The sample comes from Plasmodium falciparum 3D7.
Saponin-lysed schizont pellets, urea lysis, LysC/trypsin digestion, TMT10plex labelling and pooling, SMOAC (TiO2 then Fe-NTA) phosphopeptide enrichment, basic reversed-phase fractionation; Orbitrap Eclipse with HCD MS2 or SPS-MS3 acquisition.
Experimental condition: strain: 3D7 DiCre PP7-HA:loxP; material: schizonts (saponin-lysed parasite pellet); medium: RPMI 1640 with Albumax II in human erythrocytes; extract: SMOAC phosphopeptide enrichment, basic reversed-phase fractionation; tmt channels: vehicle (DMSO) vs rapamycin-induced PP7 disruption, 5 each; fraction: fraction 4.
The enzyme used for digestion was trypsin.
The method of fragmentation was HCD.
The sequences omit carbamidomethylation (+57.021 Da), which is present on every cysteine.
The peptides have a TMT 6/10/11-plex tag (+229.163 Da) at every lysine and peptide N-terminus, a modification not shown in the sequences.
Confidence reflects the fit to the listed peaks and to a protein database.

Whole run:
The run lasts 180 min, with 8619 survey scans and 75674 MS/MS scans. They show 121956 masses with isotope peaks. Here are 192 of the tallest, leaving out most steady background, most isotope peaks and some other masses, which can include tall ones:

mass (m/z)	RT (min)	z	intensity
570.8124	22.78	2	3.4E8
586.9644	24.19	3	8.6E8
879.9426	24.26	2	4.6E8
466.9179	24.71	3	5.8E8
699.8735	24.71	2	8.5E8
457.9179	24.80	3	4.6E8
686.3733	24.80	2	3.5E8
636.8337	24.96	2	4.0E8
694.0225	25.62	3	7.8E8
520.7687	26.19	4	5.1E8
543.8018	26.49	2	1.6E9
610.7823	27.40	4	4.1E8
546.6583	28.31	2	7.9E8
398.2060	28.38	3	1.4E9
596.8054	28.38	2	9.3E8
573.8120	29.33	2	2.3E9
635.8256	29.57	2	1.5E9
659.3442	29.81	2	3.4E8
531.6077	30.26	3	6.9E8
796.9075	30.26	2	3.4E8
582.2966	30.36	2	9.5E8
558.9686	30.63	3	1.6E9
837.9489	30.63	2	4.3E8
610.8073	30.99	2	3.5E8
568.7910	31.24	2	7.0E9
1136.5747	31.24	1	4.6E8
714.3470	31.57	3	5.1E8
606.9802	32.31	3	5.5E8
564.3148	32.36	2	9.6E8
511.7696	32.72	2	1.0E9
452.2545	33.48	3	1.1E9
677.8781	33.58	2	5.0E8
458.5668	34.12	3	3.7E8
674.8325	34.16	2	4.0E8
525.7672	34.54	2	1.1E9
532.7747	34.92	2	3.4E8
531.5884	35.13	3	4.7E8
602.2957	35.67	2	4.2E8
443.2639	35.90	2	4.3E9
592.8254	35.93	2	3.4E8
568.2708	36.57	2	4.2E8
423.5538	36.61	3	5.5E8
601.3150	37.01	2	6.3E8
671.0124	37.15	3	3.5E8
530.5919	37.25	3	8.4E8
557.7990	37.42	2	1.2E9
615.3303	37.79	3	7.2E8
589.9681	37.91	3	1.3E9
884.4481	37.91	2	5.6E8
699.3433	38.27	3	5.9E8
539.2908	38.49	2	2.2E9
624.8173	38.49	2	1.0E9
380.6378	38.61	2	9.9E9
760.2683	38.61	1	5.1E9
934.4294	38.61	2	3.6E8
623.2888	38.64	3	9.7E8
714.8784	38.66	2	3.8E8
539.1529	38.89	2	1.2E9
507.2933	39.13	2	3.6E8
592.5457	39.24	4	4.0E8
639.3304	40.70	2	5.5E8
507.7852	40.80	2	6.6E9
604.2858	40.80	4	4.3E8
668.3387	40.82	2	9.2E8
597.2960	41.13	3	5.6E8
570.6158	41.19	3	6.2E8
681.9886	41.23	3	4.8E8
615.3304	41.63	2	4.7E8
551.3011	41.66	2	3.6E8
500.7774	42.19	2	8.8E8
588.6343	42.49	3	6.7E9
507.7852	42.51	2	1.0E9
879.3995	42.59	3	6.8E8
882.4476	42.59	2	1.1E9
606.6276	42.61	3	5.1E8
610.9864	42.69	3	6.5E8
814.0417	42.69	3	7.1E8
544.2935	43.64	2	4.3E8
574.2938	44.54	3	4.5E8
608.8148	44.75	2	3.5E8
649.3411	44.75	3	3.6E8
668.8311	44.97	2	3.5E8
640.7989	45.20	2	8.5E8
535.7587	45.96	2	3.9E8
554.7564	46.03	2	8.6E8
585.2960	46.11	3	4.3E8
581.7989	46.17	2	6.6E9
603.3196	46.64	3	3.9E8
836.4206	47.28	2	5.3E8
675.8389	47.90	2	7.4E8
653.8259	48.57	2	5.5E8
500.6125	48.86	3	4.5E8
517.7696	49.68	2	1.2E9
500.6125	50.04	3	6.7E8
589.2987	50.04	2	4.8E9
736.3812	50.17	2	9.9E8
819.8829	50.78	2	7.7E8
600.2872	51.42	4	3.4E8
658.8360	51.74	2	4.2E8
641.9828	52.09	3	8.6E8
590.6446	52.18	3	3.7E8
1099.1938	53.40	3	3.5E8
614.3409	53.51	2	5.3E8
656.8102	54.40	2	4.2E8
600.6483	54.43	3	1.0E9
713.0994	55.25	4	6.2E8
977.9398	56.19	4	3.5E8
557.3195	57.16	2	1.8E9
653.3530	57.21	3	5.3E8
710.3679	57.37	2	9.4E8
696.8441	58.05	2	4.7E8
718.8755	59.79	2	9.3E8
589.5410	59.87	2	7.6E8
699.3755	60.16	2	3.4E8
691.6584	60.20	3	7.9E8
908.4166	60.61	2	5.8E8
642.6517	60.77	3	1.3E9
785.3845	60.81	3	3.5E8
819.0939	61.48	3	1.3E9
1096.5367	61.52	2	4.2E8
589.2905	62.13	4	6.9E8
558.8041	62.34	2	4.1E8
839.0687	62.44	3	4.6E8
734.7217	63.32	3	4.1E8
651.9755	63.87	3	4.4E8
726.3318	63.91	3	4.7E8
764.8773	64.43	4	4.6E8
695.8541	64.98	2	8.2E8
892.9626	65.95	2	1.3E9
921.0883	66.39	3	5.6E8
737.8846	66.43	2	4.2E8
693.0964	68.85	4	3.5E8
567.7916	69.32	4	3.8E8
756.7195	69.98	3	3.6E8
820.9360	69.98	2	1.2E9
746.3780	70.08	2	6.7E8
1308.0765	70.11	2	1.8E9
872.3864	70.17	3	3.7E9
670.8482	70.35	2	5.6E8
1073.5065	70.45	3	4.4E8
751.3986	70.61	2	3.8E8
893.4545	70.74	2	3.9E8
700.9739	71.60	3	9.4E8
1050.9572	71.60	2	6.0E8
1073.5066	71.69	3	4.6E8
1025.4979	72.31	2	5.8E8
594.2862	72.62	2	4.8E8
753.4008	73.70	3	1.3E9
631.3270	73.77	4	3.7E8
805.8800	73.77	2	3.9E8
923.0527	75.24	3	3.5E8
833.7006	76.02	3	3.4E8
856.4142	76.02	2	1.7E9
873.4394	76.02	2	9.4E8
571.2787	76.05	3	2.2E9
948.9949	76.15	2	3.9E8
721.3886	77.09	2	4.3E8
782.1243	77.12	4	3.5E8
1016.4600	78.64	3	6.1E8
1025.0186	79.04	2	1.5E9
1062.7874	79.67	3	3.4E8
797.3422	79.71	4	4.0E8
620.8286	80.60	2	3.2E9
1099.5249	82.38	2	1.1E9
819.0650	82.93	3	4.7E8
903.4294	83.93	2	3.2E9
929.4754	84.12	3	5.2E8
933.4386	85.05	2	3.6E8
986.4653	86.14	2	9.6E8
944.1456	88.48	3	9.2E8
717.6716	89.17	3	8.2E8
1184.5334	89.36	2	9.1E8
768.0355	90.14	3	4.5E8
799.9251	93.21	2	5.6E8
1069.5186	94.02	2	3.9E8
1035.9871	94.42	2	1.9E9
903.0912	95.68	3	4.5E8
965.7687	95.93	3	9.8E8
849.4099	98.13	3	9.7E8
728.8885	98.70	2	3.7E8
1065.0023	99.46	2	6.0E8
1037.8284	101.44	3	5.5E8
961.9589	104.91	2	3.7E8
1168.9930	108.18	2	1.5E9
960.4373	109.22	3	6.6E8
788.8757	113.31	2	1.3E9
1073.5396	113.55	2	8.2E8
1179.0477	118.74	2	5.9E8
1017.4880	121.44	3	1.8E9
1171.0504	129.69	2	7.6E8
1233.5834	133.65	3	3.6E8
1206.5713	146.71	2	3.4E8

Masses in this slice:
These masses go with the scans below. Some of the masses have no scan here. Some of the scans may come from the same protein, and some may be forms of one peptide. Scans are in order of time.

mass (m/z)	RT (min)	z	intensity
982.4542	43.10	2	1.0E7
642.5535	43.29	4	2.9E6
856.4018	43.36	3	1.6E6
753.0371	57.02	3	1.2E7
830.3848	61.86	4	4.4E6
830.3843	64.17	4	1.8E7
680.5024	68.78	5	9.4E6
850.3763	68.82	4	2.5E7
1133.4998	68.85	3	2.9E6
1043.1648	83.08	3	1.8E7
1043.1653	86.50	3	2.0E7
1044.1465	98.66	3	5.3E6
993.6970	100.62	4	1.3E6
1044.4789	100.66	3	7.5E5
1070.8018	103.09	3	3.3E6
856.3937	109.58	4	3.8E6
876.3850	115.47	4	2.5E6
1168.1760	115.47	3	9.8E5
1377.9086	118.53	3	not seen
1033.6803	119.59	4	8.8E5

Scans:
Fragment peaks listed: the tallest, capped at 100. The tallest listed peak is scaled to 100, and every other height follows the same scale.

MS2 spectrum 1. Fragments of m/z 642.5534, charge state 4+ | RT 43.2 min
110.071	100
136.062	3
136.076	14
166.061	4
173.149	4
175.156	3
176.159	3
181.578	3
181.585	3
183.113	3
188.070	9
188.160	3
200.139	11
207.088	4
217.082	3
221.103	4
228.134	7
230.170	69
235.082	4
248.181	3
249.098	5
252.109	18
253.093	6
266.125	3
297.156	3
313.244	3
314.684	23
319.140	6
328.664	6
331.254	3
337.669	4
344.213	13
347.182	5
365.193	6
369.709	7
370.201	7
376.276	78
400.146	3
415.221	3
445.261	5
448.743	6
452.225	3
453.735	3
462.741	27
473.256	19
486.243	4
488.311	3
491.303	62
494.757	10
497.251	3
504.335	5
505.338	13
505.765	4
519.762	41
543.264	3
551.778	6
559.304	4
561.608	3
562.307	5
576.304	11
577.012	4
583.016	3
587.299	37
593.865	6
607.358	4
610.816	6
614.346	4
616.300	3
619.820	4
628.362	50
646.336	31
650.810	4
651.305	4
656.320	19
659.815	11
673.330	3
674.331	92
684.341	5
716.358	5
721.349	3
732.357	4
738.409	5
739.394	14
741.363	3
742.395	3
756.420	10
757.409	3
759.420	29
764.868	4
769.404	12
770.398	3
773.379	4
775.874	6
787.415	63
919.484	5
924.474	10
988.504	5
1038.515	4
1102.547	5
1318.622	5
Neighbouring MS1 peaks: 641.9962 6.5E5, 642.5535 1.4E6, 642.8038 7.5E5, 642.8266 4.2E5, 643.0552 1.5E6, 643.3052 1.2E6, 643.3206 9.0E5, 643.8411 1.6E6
Best candidate: NENSIHNISENS[Phospho]YQHDK
Estimated confidence: near certain, 99%
Fragment ions:
376.276,y1
491.303,y2
628.362,y3
314.684,y3(2+)
756.420,y4
919.484,y5
344.213,b1
473.256,b2
587.299,b3
674.331,b4
787.415,b5
924.474,b6
462.741,b6(2+)
1038.515,b7
519.762,b7(2+)
576.304,b8(2+)
619.820,b9(2+)
684.341,b10(2+)
741.363,b11(2+)
738.409,y4-H2O
739.394,y4-NH3
369.709,y4-H2O(2+)
370.201,y4-NH3(2+)
988.504,y6-H3PO4
494.757,y6-H3PO4(2+)
1102.547,y7-H3PO4
551.778,y7-H3PO4(2+)
616.300,y8-H3PO4(2+)
1318.622,y9-H3PO4
659.815,y9-H3PO4(2+)
716.358,y10-H3PO4(2+)
773.379,y11-H3PO4(2+)
656.320,b4-H2O
769.404,b5-H2O
453.735,b6-H2O(2+)
610.816,b9-H2O(2+)
732.357,b11-H2O(2+)
775.874,b12-H3PO4(2+)
445.261,a2
559.304,a3
646.336,a4
759.420,a5
200.139,internal NI-CO
217.082,internal SE
228.134,internal NI
252.109,internal HN
253.093,internal HD
266.125,internal QH
365.193,internal IHN
452.225,internal NSIH
110.071,imm. H
136.076,imm. Y
230.170,cleaved tag

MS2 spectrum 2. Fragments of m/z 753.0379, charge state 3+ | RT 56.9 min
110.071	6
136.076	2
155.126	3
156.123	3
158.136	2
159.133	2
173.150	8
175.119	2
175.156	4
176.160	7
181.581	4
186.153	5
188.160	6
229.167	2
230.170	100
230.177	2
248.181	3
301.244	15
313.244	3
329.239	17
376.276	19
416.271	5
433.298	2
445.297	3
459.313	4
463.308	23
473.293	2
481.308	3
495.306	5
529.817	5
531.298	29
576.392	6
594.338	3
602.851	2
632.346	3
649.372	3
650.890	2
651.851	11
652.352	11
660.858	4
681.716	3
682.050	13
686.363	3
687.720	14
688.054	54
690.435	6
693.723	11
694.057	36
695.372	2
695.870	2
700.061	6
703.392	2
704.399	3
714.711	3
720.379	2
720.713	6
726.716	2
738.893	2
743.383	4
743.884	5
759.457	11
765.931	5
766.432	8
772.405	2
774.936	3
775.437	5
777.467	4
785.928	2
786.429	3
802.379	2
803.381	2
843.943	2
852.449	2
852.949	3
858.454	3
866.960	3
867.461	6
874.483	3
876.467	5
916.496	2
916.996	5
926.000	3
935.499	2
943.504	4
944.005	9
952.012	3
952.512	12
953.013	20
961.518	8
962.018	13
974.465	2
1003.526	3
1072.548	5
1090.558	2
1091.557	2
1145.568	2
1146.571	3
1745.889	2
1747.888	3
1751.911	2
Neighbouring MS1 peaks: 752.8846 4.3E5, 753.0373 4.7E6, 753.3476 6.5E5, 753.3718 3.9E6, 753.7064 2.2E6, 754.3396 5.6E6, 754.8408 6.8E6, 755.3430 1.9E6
Best candidate: VSDTKS[Phospho]EDS[Phospho]NISK
Estimated confidence: near certain, 98%
Fragment ions:
376.276,y1
463.308,y2
576.392,y3
690.435,y4
329.239,b1
416.271,b2
531.298,b3
632.346,b4
495.306,b5(2+)
445.297,y2-H2O
759.457,y5-H3PO4
874.483,y6-H3PO4
1003.526,y7-H3PO4
529.817,b6-H3PO4(2+)
594.338,b7-H3PO4(2+)
651.851,b8-H3PO4(2+)
301.244,a1
720.379,parent-H3PO4(3+)
230.170,cleaved tag
652.352,b8-H3PO4(2+) isotope

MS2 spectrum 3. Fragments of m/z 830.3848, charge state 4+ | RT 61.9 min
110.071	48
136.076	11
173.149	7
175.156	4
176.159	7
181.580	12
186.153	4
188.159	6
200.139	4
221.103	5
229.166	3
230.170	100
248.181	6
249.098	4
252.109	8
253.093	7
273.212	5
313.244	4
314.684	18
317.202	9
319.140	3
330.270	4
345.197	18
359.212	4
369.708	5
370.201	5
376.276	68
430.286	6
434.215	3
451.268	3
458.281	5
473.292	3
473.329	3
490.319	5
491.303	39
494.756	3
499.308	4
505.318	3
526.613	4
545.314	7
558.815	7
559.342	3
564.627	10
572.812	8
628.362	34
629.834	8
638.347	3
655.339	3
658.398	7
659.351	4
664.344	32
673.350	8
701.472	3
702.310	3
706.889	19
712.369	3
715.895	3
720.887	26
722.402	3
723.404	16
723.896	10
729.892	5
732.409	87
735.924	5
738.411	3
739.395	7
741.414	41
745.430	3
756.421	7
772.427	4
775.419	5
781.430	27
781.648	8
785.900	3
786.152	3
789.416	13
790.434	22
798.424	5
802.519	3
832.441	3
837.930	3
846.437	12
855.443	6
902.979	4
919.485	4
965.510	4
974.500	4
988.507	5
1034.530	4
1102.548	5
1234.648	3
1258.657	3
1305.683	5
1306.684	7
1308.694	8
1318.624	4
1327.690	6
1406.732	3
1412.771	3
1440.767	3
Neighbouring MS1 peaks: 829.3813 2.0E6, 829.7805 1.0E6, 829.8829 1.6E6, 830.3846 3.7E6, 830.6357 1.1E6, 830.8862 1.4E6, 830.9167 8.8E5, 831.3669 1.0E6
Relative to scan 1, this peptide measures about 751.33 Da heavier. Shared peaks include that scan's y1, y2, y3, y3(2+), y4 and y5.
Best candidate: DISLSRNENS[Phospho]IHNISENS[Phospho]YQHDK
Estimated confidence: near certain, 98%
Fragment ions:
376.276,y1
491.303,y2
628.362,y3
314.684,y3(2+)
756.421,y4
919.485,y5
345.197,b1
458.281,b2
545.314,b3
658.398,b4
745.430,b5
451.268,b6(2+)
572.812,b8(2+)
1258.657,b9
629.834,b9(2+)
473.292,y2-H2O
738.411,y4-H2O
739.395,y4-NH3
369.708,y4-H2O(2+)
370.201,y4-NH3(2+)
988.507,y6-H3PO4
494.756,y6-H3PO4(2+)
1102.548,y7-H3PO4
1318.624,y9-H3PO4
1327.690,b10-H3PO4
664.344,b10-H3PO4(2+)
1440.767,b11-H3PO4
720.887,b11-H3PO4(2+)
789.416,b12-H3PO4(2+)
846.437,b13-H3PO4(2+)
902.979,b14-H3PO4(2+)
317.202,a1
430.286,a2
252.109,internal HN
253.093,internal HD
110.071,imm. H
136.076,imm. Y
230.170,cleaved tag

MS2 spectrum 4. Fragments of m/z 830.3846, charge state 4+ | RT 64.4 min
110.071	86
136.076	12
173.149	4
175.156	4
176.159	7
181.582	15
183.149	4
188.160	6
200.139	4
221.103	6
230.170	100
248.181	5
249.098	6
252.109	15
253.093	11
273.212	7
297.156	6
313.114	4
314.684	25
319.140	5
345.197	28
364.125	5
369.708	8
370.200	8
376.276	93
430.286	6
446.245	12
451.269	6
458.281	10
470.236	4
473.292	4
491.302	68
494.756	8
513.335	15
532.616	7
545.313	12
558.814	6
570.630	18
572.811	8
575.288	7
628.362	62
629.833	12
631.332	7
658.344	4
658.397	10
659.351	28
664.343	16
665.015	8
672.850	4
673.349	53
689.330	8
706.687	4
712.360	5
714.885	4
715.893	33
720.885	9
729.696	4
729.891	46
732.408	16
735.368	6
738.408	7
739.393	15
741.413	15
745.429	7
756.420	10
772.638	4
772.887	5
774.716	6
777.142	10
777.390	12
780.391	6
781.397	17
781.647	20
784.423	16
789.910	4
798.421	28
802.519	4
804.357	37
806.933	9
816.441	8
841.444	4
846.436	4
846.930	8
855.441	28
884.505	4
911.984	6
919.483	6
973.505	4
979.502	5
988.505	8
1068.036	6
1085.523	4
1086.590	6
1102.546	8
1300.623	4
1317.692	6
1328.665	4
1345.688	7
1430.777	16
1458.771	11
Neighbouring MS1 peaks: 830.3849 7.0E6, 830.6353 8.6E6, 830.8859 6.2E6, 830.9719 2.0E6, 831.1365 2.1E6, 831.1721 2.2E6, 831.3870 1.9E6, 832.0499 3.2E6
Same precursor as scan 3, but 3 min later. A modification may sit on another residue here, which would move the fragments between the two sites. The peaks in common include scan 3's b8(2+), b9(2+), y1, y2, y3, y3(2+), y4 and y5.
Best candidate: DISLSRNENSIHNIS[Phospho]ENS[Phospho]YQHDK
Estimated confidence: near certain, 99%
Fragment ions:
376.276,y1
491.302,y2
628.362,y3
314.684,y3(2+)
756.420,y4
919.483,y5
345.197,b1
458.281,b2
545.313,b3
658.397,b4
745.429,b5
451.269,b6(2+)
572.811,b8(2+)
629.833,b9(2+)
1345.688,b10
673.349,b10(2+)
1458.771,b11
729.891,b11(2+)
798.421,b12(2+)
532.616,b12(3+)
855.441,b13(2+)
570.630,b13(3+)
911.984,b14(2+)
473.292,y2-H2O
738.408,y4-H2O
739.393,y4-NH3
369.708,y4-H2O(2+)
370.200,y4-NH3(2+)
988.505,y6-H3PO4
494.756,y6-H3PO4(2+)
1102.546,y7-H3PO4
884.505,b6-NH3
1328.665,b10-NH3
664.343,b10-H2O(2+)
720.885,b11-H2O(2+)
789.910,b12-NH3(2+)
846.436,b13-H2O(2+)
846.930,b13-NH3(2+)
1068.036,b17-H3PO4(2+)
430.286,a2
1317.692,a10
1430.777,a11
252.109,internal HN
253.093,internal HD
110.071,imm. H
136.076,imm. Y
230.170,cleaved tag

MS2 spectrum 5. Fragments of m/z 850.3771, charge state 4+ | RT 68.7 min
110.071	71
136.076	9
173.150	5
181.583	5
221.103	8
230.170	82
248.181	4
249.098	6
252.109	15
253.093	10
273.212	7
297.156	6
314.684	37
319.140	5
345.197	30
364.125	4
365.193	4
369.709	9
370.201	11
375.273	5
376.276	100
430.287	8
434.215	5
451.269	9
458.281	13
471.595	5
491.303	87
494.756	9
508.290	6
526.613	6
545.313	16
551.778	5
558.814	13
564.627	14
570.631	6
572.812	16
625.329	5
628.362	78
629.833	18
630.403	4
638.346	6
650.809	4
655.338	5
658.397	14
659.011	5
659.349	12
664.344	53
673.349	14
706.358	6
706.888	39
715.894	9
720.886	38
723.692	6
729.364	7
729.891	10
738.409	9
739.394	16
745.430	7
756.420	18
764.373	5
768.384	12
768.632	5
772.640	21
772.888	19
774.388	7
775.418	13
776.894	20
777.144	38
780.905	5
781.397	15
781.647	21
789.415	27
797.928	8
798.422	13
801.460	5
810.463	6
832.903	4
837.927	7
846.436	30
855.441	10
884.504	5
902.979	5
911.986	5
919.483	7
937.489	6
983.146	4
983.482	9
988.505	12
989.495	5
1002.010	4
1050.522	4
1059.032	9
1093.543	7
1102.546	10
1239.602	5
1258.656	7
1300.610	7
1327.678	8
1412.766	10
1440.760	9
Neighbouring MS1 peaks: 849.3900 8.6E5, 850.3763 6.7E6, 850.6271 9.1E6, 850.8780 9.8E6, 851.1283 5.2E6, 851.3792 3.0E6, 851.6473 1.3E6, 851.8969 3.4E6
Relative to scan 3, this peptide measures about 79.97 Da heavier. Shared peaks include scan 3's b9, b9(2+), y1, y2, y3, y3(2+), y4 and y5.
Best candidate: DISLSRNENS[Phospho]IHNIS[Phospho]ENS[Phospho]YQHDK
Estimated confidence: near certain, 99%
Fragment ions:
376.276,y1
491.303,y2
628.362,y3
314.684,y3(2+)
756.420,y4
919.483,y5
345.197,b1
458.281,b2
545.313,b3
658.397,b4
745.430,b5
451.269,b6(2+)
508.290,b7(2+)
572.812,b8(2+)
1258.656,b9
629.833,b9(2+)
738.409,y4-H2O
739.394,y4-NH3
369.709,y4-H2O(2+)
370.201,y4-NH3(2+)
988.505,y6-H3PO4
494.756,y6-H3PO4(2+)
1102.546,y7-H3PO4
551.778,y7-H3PO4(2+)
884.504,b6-NH3
1327.678,b10-H3PO4
664.344,b10-H3PO4(2+)
1440.760,b11-H3PO4
720.886,b11-H3PO4(2+)
789.415,b12-H3PO4(2+)
846.436,b13-H3PO4(2+)
902.979,b14-H3PO4(2+)
430.287,a2
630.403,a4
252.109,internal HN
253.093,internal HD
365.193,internal IHN
110.071,imm. H
136.076,imm. Y
230.170,cleaved tag

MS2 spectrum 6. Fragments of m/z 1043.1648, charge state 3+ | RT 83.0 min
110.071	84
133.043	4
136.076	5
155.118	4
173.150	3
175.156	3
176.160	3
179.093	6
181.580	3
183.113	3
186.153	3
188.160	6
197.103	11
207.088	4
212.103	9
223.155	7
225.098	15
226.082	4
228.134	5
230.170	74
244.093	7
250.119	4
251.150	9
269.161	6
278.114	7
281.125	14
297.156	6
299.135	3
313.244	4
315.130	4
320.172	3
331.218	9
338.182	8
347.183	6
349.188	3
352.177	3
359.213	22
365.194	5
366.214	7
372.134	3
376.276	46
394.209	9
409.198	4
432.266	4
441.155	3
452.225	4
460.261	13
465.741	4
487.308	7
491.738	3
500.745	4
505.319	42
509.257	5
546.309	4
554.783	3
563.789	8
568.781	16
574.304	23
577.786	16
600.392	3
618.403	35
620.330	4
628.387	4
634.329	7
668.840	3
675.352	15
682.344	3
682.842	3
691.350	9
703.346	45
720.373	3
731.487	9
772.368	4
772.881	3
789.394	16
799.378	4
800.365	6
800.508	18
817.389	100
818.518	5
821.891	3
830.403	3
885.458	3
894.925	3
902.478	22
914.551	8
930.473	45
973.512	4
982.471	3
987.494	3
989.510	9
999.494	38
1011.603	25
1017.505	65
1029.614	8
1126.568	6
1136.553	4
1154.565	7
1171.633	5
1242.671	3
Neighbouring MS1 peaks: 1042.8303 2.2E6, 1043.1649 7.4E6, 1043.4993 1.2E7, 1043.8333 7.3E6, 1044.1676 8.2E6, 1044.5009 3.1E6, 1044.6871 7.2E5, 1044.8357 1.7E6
Best candidate: ETNENISHLNYNEACPNS[Phospho]IIEK
Estimated confidence: near certain, 99%
Fragment ions:
376.276,y1
505.319,y2
618.403,y3
731.487,y4
359.213,b1
460.261,b2
574.304,b3
703.346,b4
817.389,b5
930.473,b6
1017.505,b7
1154.565,b8
577.786,b8(2+)
634.329,b9(2+)
691.350,b10(2+)
772.881,b11(2+)
487.308,y2-H2O
600.392,y3-H2O
800.508,y5-H3PO4
914.551,y6-H3PO4
1011.603,y7-H3PO4
1171.633,y8-H3PO4
1242.671,y9-H3PO4
799.378,b5-H2O
800.365,b5-NH3
999.494,b7-H2O
1136.553,b8-H2O
568.781,b8-H2O(2+)
682.344,b10-H2O(2+)
682.842,b10-NH3(2+)
331.218,a1
432.266,a2
546.309,a3
675.352,a4
789.394,a5
902.478,a6
989.510,a7
1126.568,a8
197.103,internal SH-CO
207.088,internal SH-H2O
212.103,internal PN
223.155,internal HL-CO
225.098,internal SH
226.082,internal NE-H2O
228.134,internal NI
244.093,internal NE
250.119,internal NY-CO
251.150,internal HL
278.114,internal NY
315.130,internal NEA
320.172,internal ISH-H2O
338.182,internal ISH
365.194,internal HLN
372.134,internal CPN
452.225,internal NISH
110.071,imm. H
133.043,imm. C(cam)
136.076,imm. Y
230.170,cleaved tag

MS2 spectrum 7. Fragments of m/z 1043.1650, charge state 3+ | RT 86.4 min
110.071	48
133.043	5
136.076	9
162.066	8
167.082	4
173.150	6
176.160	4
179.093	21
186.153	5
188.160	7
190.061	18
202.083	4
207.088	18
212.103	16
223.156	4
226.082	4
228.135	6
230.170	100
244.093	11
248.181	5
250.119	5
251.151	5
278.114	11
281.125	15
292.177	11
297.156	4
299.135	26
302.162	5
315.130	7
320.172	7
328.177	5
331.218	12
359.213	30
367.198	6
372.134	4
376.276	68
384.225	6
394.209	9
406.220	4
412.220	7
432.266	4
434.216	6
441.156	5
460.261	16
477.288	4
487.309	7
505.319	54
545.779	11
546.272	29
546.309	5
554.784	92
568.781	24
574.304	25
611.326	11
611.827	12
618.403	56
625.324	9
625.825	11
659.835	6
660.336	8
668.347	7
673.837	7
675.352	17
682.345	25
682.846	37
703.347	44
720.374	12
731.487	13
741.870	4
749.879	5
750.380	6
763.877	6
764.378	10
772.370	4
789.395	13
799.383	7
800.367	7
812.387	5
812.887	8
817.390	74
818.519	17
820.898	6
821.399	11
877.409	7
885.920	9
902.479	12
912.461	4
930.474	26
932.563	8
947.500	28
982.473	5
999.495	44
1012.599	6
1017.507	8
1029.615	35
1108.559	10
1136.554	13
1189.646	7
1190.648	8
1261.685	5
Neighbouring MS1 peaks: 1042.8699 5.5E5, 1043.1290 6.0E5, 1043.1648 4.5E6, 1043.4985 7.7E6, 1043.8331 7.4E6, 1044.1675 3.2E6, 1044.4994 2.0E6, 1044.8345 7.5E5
Same precursor as scan 6, but 3 min later. A modification may sit on another residue here, which would move the fragments between the two sites. Shared peaks include that scan's b3, b4, b5, b6, y1, y2, y3 and y4.
Best candidate: ETNENIS[Phospho]HLNYNEACPNSIIEK
Estimated confidence: near certain, 99%
Fragment ions:
376.276,y1
505.319,y2
618.403,y3
731.487,y4
818.519,y5
932.563,y6
1029.615,y7
1189.646,y8
359.213,b1
460.261,b2
574.304,b3
703.347,b4
817.390,b5
930.474,b6
487.309,y2-H2O
1012.599,y7-NH3
799.383,b5-H2O
800.367,b5-NH3
912.461,b6-H2O
999.495,b7-H3PO4
1136.554,b8-H3PO4
568.781,b8-H3PO4(2+)
625.324,b9-H3PO4(2+)
682.345,b10-H3PO4(2+)
763.877,b11-H3PO4(2+)
820.898,b12-H3PO4(2+)
331.218,a1
432.266,a2
546.309,a3
675.352,a4
789.395,a5
902.479,a6
202.083,internal NS
212.103,internal PN
223.156,internal HL-CO
226.082,internal NE-H2O
228.135,internal NI
244.093,internal NE
250.119,internal NY-CO
251.151,internal HL
278.114,internal NY
281.125,internal PNS-H2O
299.135,internal PNS
315.130,internal NEA
372.134,internal CPN
412.220,internal PNSI
110.071,imm. H
133.043,imm. C(cam)
136.076,imm. Y
230.170,cleaved tag
625.825,b9-H3PO4(2+) isotope
682.846,b10-H3PO4(2+) isotope
764.378,b11-H3PO4(2+) isotope
821.399,b12-H3PO4(2+) isotope
1190.648,y8 isotope

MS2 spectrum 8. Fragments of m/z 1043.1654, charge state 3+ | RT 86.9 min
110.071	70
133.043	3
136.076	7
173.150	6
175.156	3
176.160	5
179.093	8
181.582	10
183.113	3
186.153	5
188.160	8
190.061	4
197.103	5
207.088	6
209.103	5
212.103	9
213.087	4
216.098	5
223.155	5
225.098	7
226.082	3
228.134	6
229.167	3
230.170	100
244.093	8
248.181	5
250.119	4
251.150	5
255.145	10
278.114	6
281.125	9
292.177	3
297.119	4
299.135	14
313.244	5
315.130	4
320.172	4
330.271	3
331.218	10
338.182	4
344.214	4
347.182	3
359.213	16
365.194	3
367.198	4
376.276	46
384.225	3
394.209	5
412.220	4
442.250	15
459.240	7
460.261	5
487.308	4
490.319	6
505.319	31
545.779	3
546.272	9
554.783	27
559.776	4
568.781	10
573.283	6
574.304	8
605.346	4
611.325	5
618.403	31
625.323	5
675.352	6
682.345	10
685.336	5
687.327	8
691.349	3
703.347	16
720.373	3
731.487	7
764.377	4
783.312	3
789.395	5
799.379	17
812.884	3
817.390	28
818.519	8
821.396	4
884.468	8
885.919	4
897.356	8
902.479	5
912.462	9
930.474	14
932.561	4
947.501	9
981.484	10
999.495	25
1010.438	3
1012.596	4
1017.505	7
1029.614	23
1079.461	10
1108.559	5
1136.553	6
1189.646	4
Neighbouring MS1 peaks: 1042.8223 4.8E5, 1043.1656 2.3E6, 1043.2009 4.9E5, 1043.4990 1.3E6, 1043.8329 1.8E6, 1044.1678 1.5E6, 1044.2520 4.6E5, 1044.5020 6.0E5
Same precursor as scan 7. Recurring here: scan 7's y1, y2, y3, y4, y5, y6, y7 and y8.
Best candidate: ETNENIS[Phospho]HLNYNEACPNSIIEK
Estimated confidence: very likely, 95%
Fragment ions:
376.276,y1
505.319,y2
618.403,y3
731.487,y4
818.519,y5
932.561,y6
1029.614,y7
1189.646,y8
359.213,b1
460.261,b2
574.304,b3
703.347,b4
817.390,b5
930.474,b6
487.308,y2-H2O
1012.596,y7-NH3
442.250,b2-H2O
685.336,b4-H2O
799.379,b5-H2O
912.462,b6-H2O
999.495,b7-H3PO4
1079.461,b7-H2O
1136.553,b8-H3PO4
568.781,b8-H3PO4(2+)
625.323,b9-H3PO4(2+)
682.345,b10-H3PO4(2+)
331.218,a1
675.352,a4
789.395,a5
902.479,a6
212.103,internal PN
216.098,internal TN
223.155,internal HL-CO
226.082,internal NE-H2O
228.134,internal NI
244.093,internal NE
250.119,internal NY-CO
251.150,internal HL
278.114,internal NY
281.125,internal PNS-H2O
297.119,internal NEA-H2O
299.135,internal PNS
315.130,internal NEA
365.194,internal HLN
412.220,internal PNSI
110.071,imm. H
133.043,imm. C(cam)
136.076,imm. Y
230.170,cleaved tag

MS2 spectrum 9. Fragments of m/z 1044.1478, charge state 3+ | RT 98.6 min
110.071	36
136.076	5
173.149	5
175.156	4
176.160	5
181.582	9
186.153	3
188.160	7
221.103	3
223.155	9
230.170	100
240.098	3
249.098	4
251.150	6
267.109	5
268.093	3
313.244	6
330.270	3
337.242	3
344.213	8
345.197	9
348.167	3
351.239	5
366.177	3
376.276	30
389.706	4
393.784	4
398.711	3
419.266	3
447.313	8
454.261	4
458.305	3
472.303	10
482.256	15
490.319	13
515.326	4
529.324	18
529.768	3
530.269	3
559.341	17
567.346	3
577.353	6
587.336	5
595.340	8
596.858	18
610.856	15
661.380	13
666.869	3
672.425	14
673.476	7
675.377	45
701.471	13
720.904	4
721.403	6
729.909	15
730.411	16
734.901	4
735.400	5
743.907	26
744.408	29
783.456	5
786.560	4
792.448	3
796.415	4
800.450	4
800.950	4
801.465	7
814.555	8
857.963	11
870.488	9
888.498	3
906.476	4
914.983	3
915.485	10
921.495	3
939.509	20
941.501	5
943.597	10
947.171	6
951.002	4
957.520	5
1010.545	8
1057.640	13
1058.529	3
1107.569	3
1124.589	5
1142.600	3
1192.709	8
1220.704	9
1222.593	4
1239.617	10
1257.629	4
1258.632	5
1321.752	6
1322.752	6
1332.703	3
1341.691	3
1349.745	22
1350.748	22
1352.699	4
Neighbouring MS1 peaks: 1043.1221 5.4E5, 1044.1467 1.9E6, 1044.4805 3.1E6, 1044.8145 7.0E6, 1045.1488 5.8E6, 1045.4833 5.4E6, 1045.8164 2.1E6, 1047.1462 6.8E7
Best candidate: DHISNFNLDEVESSAQDET[Phospho]NEAK
Estimated confidence: likely, 65%
Next best: DHISNFNLDEVESS[Phospho]AQDETNEAK [long shot, 10%]; DHISNFNLDEVES[Phospho]SAQDETNEAK [long shot, 10%]
The doubt is over which residue is modified.
Fragment ions (best match):
376.276,y1
447.313,y2
345.197,b1
482.256,b2
595.340,b3
796.415,b5
398.711,b5(2+)
389.706,b5-H2O(2+)
454.261,a2
567.346,a3
110.071,imm. H
230.170,cleaved tag

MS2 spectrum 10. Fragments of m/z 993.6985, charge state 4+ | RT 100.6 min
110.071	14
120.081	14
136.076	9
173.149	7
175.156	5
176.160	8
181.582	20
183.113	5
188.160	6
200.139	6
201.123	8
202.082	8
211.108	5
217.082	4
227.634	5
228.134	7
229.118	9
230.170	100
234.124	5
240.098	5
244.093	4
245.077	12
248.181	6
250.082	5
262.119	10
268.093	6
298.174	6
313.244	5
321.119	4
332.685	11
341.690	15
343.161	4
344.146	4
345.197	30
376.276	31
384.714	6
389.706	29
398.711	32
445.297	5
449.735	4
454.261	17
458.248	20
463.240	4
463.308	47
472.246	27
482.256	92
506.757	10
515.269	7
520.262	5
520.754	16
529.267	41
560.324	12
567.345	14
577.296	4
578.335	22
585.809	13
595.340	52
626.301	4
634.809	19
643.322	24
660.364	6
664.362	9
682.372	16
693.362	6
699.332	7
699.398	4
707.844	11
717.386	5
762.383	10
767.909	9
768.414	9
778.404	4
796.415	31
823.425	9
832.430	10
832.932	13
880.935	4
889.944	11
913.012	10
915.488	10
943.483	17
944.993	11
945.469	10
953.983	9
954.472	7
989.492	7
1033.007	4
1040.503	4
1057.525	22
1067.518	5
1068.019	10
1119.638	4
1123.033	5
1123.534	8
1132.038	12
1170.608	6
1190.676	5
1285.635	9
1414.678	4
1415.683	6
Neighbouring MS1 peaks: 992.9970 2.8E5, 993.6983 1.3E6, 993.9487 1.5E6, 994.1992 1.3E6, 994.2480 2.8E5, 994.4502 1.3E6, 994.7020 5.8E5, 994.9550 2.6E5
Best candidate: DHISNFNLDEVES[Phospho]SAQDETNEAKS[Phospho]DDSK
Estimated confidence: likely, 75%
Next best: DHISNFNLDEVESS[Phospho]AQDETNEAKS[Phospho]DDSK [long shot, 25%]
The doubt is over which residue is modified.
Fragment ions (best match):
376.276,y1
463.308,y2
578.335,y3
693.362,y4
345.197,b1
482.256,b2
595.340,b3
298.174,b3(2+)
682.372,b4
341.690,b4(2+)
796.415,b5
398.711,b5(2+)
943.483,b6
472.246,b6(2+)
1057.525,b7
529.267,b7(2+)
1170.608,b8
585.809,b8(2+)
1285.635,b9
643.322,b9(2+)
1414.678,b10
707.844,b10(2+)
445.297,y2-H2O
560.324,y3-H2O
762.383,y5-H3PO4
1119.638,y6-H3PO4
1190.676,y7-H3PO4
660.364,y8-H3PO4(2+)
717.386,y9-H3PO4(2+)
767.909,y10-H3PO4(2+)
832.430,y11-H3PO4(2+)
889.944,y12-H3PO4(2+)
989.492,y14-H3PO4(2+)
1033.007,y15-H3PO4(2+)
664.362,b4-H2O
332.685,b4-H2O(2+)
778.404,b5-H2O
389.706,b5-H2O(2+)
463.240,b6-H2O(2+)
1040.503,b7-NH3
520.262,b7-H2O(2+)
520.754,b7-NH3(2+)
577.296,b8-NH3(2+)
634.809,b9-NH3(2+)
699.332,b10-NH3(2+)
454.261,a2
567.345,a3
915.488,a6
183.113,internal IS-H2O
200.139,internal NL-CO
201.123,internal IS
202.082,internal SN
217.082,internal DE-CO
228.134,internal NL
229.118,internal LD
234.124,internal NF-CO
244.093,internal QD
245.077,internal DE
262.119,internal NF
343.161,internal NLD
344.146,internal DEV
110.071,imm. H
120.081,imm. F
230.170,cleaved tag
768.414,y10-H3PO4(2+) isotope
832.932,y11-H3PO4(2+) isotope
1415.683,b10 isotope

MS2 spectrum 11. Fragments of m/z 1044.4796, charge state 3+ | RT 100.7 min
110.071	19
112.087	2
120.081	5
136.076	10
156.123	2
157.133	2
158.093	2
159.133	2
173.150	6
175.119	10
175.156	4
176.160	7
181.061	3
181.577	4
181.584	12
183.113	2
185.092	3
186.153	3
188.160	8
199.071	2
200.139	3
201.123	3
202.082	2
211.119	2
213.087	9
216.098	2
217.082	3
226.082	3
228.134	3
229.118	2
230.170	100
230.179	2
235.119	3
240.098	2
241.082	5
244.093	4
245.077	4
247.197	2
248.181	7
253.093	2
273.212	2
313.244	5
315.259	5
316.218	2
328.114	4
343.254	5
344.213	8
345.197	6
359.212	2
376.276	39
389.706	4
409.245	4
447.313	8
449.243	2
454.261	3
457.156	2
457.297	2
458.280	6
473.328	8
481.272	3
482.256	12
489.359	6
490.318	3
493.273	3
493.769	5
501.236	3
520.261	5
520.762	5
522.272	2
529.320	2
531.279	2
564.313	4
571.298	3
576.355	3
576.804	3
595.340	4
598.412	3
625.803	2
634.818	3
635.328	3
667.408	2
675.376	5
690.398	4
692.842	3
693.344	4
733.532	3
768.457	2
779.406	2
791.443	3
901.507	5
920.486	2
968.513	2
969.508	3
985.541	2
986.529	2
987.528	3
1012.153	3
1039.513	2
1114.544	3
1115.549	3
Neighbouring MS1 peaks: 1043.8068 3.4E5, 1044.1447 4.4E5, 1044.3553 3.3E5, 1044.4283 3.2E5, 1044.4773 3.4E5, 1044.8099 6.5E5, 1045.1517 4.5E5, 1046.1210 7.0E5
Best candidate: DHIS[Phospho]NFNLDEVESSAQDETNEAK picked at isotope +1
Estimated confidence: near certain, 98%
Fragment ions:
376.276,y1
447.313,y2
576.355,y3
690.398,y4
791.443,y5
920.486,y6
345.197,b1
482.256,b2
595.340,b3
389.706,b5-H3PO4(2+)
1039.513,b7-H3PO4
520.261,b7-H3PO4(2+)
576.804,b8-H3PO4(2+)
454.261,a2
110.071,imm. H
120.081,imm. F
230.170,cleaved tag
520.762,b7-H3PO4(2+) isotope

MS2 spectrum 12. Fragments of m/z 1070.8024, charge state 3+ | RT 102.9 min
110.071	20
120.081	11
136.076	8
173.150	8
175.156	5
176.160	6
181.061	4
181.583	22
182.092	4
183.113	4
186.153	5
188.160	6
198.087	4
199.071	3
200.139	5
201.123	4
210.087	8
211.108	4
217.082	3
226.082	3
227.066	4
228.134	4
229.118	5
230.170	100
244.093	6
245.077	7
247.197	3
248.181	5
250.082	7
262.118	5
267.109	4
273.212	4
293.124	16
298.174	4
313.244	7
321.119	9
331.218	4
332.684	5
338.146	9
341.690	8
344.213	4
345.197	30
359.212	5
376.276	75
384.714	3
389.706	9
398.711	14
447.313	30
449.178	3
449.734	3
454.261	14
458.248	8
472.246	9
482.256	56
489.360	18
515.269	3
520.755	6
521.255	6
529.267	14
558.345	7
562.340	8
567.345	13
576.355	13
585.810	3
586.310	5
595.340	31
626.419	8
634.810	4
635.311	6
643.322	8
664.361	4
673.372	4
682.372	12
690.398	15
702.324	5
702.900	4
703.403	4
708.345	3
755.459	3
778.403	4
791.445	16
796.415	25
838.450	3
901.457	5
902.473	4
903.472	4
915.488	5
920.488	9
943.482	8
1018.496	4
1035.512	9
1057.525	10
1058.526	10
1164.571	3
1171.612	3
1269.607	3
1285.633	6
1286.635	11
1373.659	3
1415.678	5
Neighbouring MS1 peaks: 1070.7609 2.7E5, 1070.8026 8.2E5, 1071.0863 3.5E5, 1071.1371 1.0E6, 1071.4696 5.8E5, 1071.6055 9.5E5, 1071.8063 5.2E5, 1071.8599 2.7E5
Best candidate: DHISNFNLDEVES[Phospho]S[Phospho]AQDETNEAK
Estimated confidence: near certain, 99%
Fragment ions:
376.276,y1
447.313,y2
576.355,y3
690.398,y4
791.445,y5
920.488,y6
1035.512,y7
345.197,b1
482.256,b2
595.340,b3
298.174,b3(2+)
682.372,b4
341.690,b4(2+)
796.415,b5
398.711,b5(2+)
943.482,b6
472.246,b6(2+)
1057.525,b7
529.267,b7(2+)
585.810,b8(2+)
1285.633,b9
643.322,b9(2+)
558.345,y3-H2O
673.372,y4-NH3
902.473,y6-H2O
1018.496,y7-NH3
664.361,b4-H2O
332.684,b4-H2O(2+)
778.403,b5-H2O
389.706,b5-H2O(2+)
520.755,b7-NH3(2+)
634.810,b9-NH3(2+)
454.261,a2
567.345,a3
915.488,a6
183.113,internal IS-H2O
200.139,internal NL-CO
201.123,internal IS
217.082,internal DE-CO
227.066,internal DE-H2O
228.134,internal NL
229.118,internal LD
244.093,internal QD
245.077,internal DE
262.118,internal NF
110.071,imm. H
120.081,imm. F
230.170,cleaved tag
521.255,b7-NH3(2+) isotope
586.310,b8(2+) isotope
635.311,b9-NH3(2+) isotope
903.472,y6-H2O isotope
1058.526,b7 isotope

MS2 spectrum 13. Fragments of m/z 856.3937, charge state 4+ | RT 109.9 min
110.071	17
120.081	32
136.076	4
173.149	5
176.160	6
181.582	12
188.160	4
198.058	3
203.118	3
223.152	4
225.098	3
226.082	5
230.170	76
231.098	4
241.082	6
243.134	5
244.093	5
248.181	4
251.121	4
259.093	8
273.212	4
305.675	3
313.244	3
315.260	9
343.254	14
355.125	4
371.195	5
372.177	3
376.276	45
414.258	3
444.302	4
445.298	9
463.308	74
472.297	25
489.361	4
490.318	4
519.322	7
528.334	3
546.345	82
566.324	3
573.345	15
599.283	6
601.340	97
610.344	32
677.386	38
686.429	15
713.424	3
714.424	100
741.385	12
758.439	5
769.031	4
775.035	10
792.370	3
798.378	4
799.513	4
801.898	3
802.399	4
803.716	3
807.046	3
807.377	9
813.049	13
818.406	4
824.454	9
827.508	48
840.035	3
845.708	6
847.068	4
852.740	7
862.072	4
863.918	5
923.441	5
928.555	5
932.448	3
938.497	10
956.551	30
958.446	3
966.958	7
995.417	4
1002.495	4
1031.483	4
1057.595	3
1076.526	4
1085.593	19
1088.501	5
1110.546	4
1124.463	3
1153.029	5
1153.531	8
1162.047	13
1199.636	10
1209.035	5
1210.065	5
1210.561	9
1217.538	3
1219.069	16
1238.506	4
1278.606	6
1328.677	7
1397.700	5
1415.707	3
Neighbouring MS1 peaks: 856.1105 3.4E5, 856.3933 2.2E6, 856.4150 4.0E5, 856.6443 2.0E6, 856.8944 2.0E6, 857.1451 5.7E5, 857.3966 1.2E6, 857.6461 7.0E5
Best candidate: LEEIIEENESHT[Phospho]ERTEGDNFMM[Oxidation]SK
Estimated confidence: likely, 65%
Next best: LEEIIEENES[Phospho]HTERTEGDNFMM[Oxidation]SK [long shot, 25%]; LEEIIEENESHTERT[Phospho]EGDNFMM[Oxidation]SK [long shot, 10%]
The doubt is over which residue is modified.
Fragment ions (best match):
376.276,y1
463.308,y2
610.344,y3
305.675,y3(2+)
741.385,y4
371.195,y4(2+)
1002.495,y6
343.254,b1
472.297,b2
601.340,b3
714.424,b4
827.508,b5
956.551,b6
1085.593,b7
1199.636,b8
1328.677,b9
1415.707,b10
1153.531,b17(2+)
845.708,b19(3+)
445.298,y2-H2O
223.152,y2-H2O(2+)
546.345,y3-CH4SO
677.386,y4-CH4SO
824.454,y5-CH4SO
938.497,y6-CH4SO
1110.546,y8-CH4SO
995.417,y14-H2O(2+)
1397.700,b10-H2O
818.406,b12-H3PO4(2+)
1162.047,b18-H3PO4(2+)
1219.069,b19-H3PO4(2+)
315.260,a1
444.302,a2
573.345,a3
686.429,a4
799.513,a5
928.555,a6
1057.595,a7
225.098,internal SH
226.082,internal EN-H2O
231.098,internal TE
241.082,internal EE-H2O
243.134,internal EI
244.093,internal EN
259.093,internal EE
372.177,internal EEI
110.071,imm. H
120.081,imm. F
230.170,cleaved tag

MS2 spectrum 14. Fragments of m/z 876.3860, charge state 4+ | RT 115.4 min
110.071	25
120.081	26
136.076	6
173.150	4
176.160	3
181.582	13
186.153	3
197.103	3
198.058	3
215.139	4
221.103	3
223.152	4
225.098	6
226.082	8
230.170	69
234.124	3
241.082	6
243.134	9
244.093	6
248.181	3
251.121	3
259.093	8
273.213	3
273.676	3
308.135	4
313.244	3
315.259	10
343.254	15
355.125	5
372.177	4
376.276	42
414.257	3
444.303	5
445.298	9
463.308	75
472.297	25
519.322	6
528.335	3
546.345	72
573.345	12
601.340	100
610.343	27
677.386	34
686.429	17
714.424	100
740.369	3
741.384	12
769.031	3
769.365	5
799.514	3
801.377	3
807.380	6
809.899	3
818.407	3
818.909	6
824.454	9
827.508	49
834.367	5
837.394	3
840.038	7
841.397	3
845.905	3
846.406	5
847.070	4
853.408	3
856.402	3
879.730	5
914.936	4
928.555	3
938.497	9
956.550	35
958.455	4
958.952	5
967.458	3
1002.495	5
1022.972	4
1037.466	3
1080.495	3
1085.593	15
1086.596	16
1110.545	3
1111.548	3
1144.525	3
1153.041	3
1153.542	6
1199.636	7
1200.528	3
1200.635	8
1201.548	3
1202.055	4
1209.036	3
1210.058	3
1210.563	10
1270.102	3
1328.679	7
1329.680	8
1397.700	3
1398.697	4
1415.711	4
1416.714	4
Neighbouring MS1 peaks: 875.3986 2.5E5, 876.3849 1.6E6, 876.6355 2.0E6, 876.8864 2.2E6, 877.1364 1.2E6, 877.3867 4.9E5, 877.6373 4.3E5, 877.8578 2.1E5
Best candidate: LEEIIEENESHT[Phospho]ERT[Phospho]EGDNFMM[Oxidation]SK
Estimated confidence: very likely, 85%
Next best: LEEIIEENES[Phospho]HTERT[Phospho]EGDNFMM[Oxidation]SK [long shot, 10%]
The doubt is over which residue is modified.
Fragment ions (best match):
376.276,y1
463.308,y2
610.343,y3
741.384,y4
1002.495,y6
343.254,b1
472.297,b2
601.340,b3
714.424,b4
827.508,b5
956.550,b6
1085.593,b7
1199.636,b8
1328.679,b9
1415.711,b10
445.298,y2-H2O
223.152,y2-H2O(2+)
546.345,y3-CH4SO
677.386,y4-CH4SO
824.454,y5-CH4SO
938.497,y6-CH4SO
1110.545,y8-CH4SO
1397.700,b10-H2O
1398.697,b10-NH3
818.407,b12-H3PO4(2+)
1144.525,b17-H3PO4(2+)
315.259,a1
444.303,a2
573.345,a3
686.429,a4
799.514,a5
928.555,a6
197.103,internal SH-CO
215.139,internal EI-CO
225.098,internal SH
226.082,internal EN-H2O
241.082,internal EE-H2O
243.134,internal EI
244.093,internal EN
259.093,internal EE
372.177,internal EEI
110.071,imm. H
120.081,imm. F
230.170,cleaved tag
1086.596,b7 isotope
1111.548,y8-CH4SO isotope
1200.635,b8 isotope
1329.680,b9 isotope
1416.714,b10 isotope

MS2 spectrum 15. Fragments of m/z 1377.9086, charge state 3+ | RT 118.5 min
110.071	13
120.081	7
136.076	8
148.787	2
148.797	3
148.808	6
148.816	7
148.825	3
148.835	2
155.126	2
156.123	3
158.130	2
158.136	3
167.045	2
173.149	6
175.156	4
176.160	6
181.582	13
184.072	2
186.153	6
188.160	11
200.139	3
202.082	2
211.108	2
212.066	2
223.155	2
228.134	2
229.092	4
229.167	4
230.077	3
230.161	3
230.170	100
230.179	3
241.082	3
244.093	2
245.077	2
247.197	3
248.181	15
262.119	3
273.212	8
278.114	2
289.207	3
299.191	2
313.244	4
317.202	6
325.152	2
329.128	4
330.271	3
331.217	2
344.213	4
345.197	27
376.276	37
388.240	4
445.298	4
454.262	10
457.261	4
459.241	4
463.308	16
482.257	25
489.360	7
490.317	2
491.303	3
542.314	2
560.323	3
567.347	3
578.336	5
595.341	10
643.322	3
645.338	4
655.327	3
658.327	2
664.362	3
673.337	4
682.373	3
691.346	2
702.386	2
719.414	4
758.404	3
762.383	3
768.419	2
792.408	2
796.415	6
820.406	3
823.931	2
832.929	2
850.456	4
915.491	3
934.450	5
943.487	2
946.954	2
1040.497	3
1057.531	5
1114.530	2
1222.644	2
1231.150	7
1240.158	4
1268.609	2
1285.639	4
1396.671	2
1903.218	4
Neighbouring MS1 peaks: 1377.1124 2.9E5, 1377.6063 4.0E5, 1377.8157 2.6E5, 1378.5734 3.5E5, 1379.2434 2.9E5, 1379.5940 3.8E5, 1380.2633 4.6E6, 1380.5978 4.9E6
Against scan 12, the neutral mass is about 921.32 Da heavier. Shared peaks include that scan's b3, b4, b5, b6, b7, b9, b9(2+) and y1.
Best candidate: DHISNFNLDEVES[Phospho]S[Phospho]AQDET[Phospho]NEAKS[Phospho]DDSK
Estimated confidence: likely, 65%
Next best: none of these [long shot, 35%]
Fragment ions:
376.276,y1
463.308,y2
578.336,y3
345.197,b1
482.257,b2
595.341,b3
682.373,b4
796.415,b5
943.487,b6
1057.531,b7
1285.639,b9
643.322,b9(2+)
445.298,y2-H2O
223.155,y2-H2O(2+)
560.323,y3-H2O
762.383,y5-H3PO4
664.362,b4-H2O
1040.497,b7-NH3
1268.609,b9-NH3
1396.671,b10-H2O
317.202,a1
454.262,a2
567.347,a3
768.419,a5
915.491,a6
110.071,imm. H
120.081,imm. F
230.170,cleaved tag

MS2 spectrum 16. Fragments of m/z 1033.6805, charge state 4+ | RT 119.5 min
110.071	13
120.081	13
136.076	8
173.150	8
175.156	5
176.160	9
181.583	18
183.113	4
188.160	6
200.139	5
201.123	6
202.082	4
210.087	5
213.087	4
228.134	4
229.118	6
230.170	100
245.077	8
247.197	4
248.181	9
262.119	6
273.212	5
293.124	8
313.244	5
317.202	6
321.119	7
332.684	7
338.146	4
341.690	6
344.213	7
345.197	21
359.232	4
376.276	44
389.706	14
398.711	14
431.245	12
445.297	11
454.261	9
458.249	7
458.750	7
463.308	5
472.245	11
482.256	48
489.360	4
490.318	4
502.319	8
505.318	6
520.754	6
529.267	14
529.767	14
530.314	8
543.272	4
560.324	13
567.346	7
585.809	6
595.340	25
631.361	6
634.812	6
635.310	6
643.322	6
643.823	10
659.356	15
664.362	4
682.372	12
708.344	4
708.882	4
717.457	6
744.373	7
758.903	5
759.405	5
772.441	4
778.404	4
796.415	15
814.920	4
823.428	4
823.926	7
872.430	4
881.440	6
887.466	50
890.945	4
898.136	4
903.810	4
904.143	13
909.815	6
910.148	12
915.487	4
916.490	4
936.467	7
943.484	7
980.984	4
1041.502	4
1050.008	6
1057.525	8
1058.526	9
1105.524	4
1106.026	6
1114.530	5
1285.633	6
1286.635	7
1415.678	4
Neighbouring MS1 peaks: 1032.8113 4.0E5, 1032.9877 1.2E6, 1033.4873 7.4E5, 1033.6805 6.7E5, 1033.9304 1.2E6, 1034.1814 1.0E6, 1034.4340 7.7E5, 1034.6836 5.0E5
Best candidate: DHISNFNLDEVES[Phospho]S[Phospho]AQDETNEAKS[Phospho]DDS[Phospho]K
Estimated confidence: long shot, 35%
Next best: DHISNFNLDEVES[Phospho]S[Phospho]AQDET[Phospho]NEAKSDDS[Phospho]K [long shot, 20%]; DHISNFNLDEVES[Phospho]SAQDET[Phospho]NEAKS[Phospho]DDS[Phospho]K [long shot, 15%]; DHISNFNLDEVESS[Phospho]AQDET[Phospho]NEAKS[Phospho]DDS[Phospho]K [long shot, 15%]; none of these [long shot, 15%]
The doubt is over which residue is modified.
Fragment ions (best match):
376.276,y1
543.272,y2
345.197,b1
482.256,b2
595.340,b3
682.372,b4
341.690,b4(2+)
796.415,b5
398.711,b5(2+)
943.484,b6
472.245,b6(2+)
1057.525,b7
529.267,b7(2+)
585.809,b8(2+)
1285.633,b9
643.322,b9(2+)
445.297,y2-H3PO4
560.324,y3-H3PO4
664.362,b4-H2O
332.684,b4-H2O(2+)
778.404,b5-H2O
389.706,b5-H2O(2+)
520.754,b7-NH3(2+)
634.812,b9-NH3(2+)
317.202,a1
454.261,a2
567.346,a3
915.487,a6
110.071,imm. H
120.081,imm. F
230.170,cleaved tag
529.767,b7(2+) isotope
635.310,b9-NH3(2+) isotope
916.490,a6 isotope
1058.526,b7 isotope
1286.635,b9 isotope

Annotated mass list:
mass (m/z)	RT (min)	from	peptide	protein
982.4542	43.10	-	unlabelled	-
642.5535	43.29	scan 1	NENSIHNISENS[Phospho]YQHDK	Uncharacterized protein (Q8I5E1)
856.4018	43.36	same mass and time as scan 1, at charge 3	NENSIHNISENS[Phospho]YQHDK	Uncharacterized protein (Q8I5E1)
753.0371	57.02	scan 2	VSDTKS[Phospho]EDS[Phospho]NISK	Uncharacterized protein (Q8I5E1)
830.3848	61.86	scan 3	DISLSRNENS[Phospho]IHNISENS[Phospho]YQHDK	Uncharacterized protein (Q8I5E1)
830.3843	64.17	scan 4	DISLSRNENSIHNIS[Phospho]ENS[Phospho]YQHDK	Uncharacterized protein (Q8I5E1)
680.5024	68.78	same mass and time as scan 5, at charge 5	DISLSRNENS[Phospho]IHNIS[Phospho]ENS[Phospho]YQHDK	Uncharacterized protein (Q8I5E1)
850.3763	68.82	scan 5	DISLSRNENS[Phospho]IHNIS[Phospho]ENS[Phospho]YQHDK	Uncharacterized protein (Q8I5E1)
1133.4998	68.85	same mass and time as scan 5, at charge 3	DISLSRNENS[Phospho]IHNIS[Phospho]ENS[Phospho]YQHDK	Uncharacterized protein (Q8I5E1)
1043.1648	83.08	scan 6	ETNENISHLNYNEACPNS[Phospho]IIEK	Uncharacterized protein (Q8I5E1)
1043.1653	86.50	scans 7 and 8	ETNENIS[Phospho]HLNYNEACPNSIIEK	Uncharacterized protein (Q8I5E1)
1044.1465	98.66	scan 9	DHISNFNLDEVESSAQDET[Phospho]NEAK (site uncertain)	Uncharacterized protein (Q8I5E1)
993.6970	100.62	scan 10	DHISNFNLDEVES[Phospho]SAQDETNEAKS[Phospho]DDSK (site uncertain)	Uncharacterized protein (Q8I5E1)
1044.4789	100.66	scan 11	DHIS[Phospho]NFNLDEVESSAQDETNEAK picked at isotope +1	Uncharacterized protein (Q8I5E1)
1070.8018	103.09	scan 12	DHISNFNLDEVES[Phospho]S[Phospho]AQDETNEAK	Uncharacterized protein (Q8I5E1)
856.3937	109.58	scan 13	LEEIIEENESHT[Phospho]ERTEGDNFMM[Oxidation]SK (site uncertain)	Uncharacterized protein (Q8I5E1)
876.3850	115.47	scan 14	LEEIIEENESHT[Phospho]ERT[Phospho]EGDNFMM[Oxidation]SK (site uncertain)	Uncharacterized protein (Q8I5E1)
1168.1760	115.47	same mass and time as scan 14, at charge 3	LEEIIEENESHT[Phospho]ERT[Phospho]EGDNFMM[Oxidation]SK (site uncertain)	Uncharacterized protein (Q8I5E1)
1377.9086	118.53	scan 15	DHISNFNLDEVES[Phospho]S[Phospho]AQDET[Phospho]NEAKS[Phospho]DDSK (uncertain)	Uncharacterized protein (Q8I5E1), if the peptide is right
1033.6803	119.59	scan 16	DHISNFNLDEVES[Phospho]S[Phospho]AQDETNEAKS[Phospho]DDS[Phospho]K (site uncertain)	Uncharacterized protein (Q8I5E1)

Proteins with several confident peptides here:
- Scans 1, 2, 3, 4, 5, 6, 7, 8, 9, 10, 11, 12, 13, 14 and 16: 7 peptides of Uncharacterized protein (PF3D7_1227700, Q8I5E1). These scans cover residues 2-14, 48-69, 104-154 and 201-224 of its 771 residues. Scan 15 may belong here too.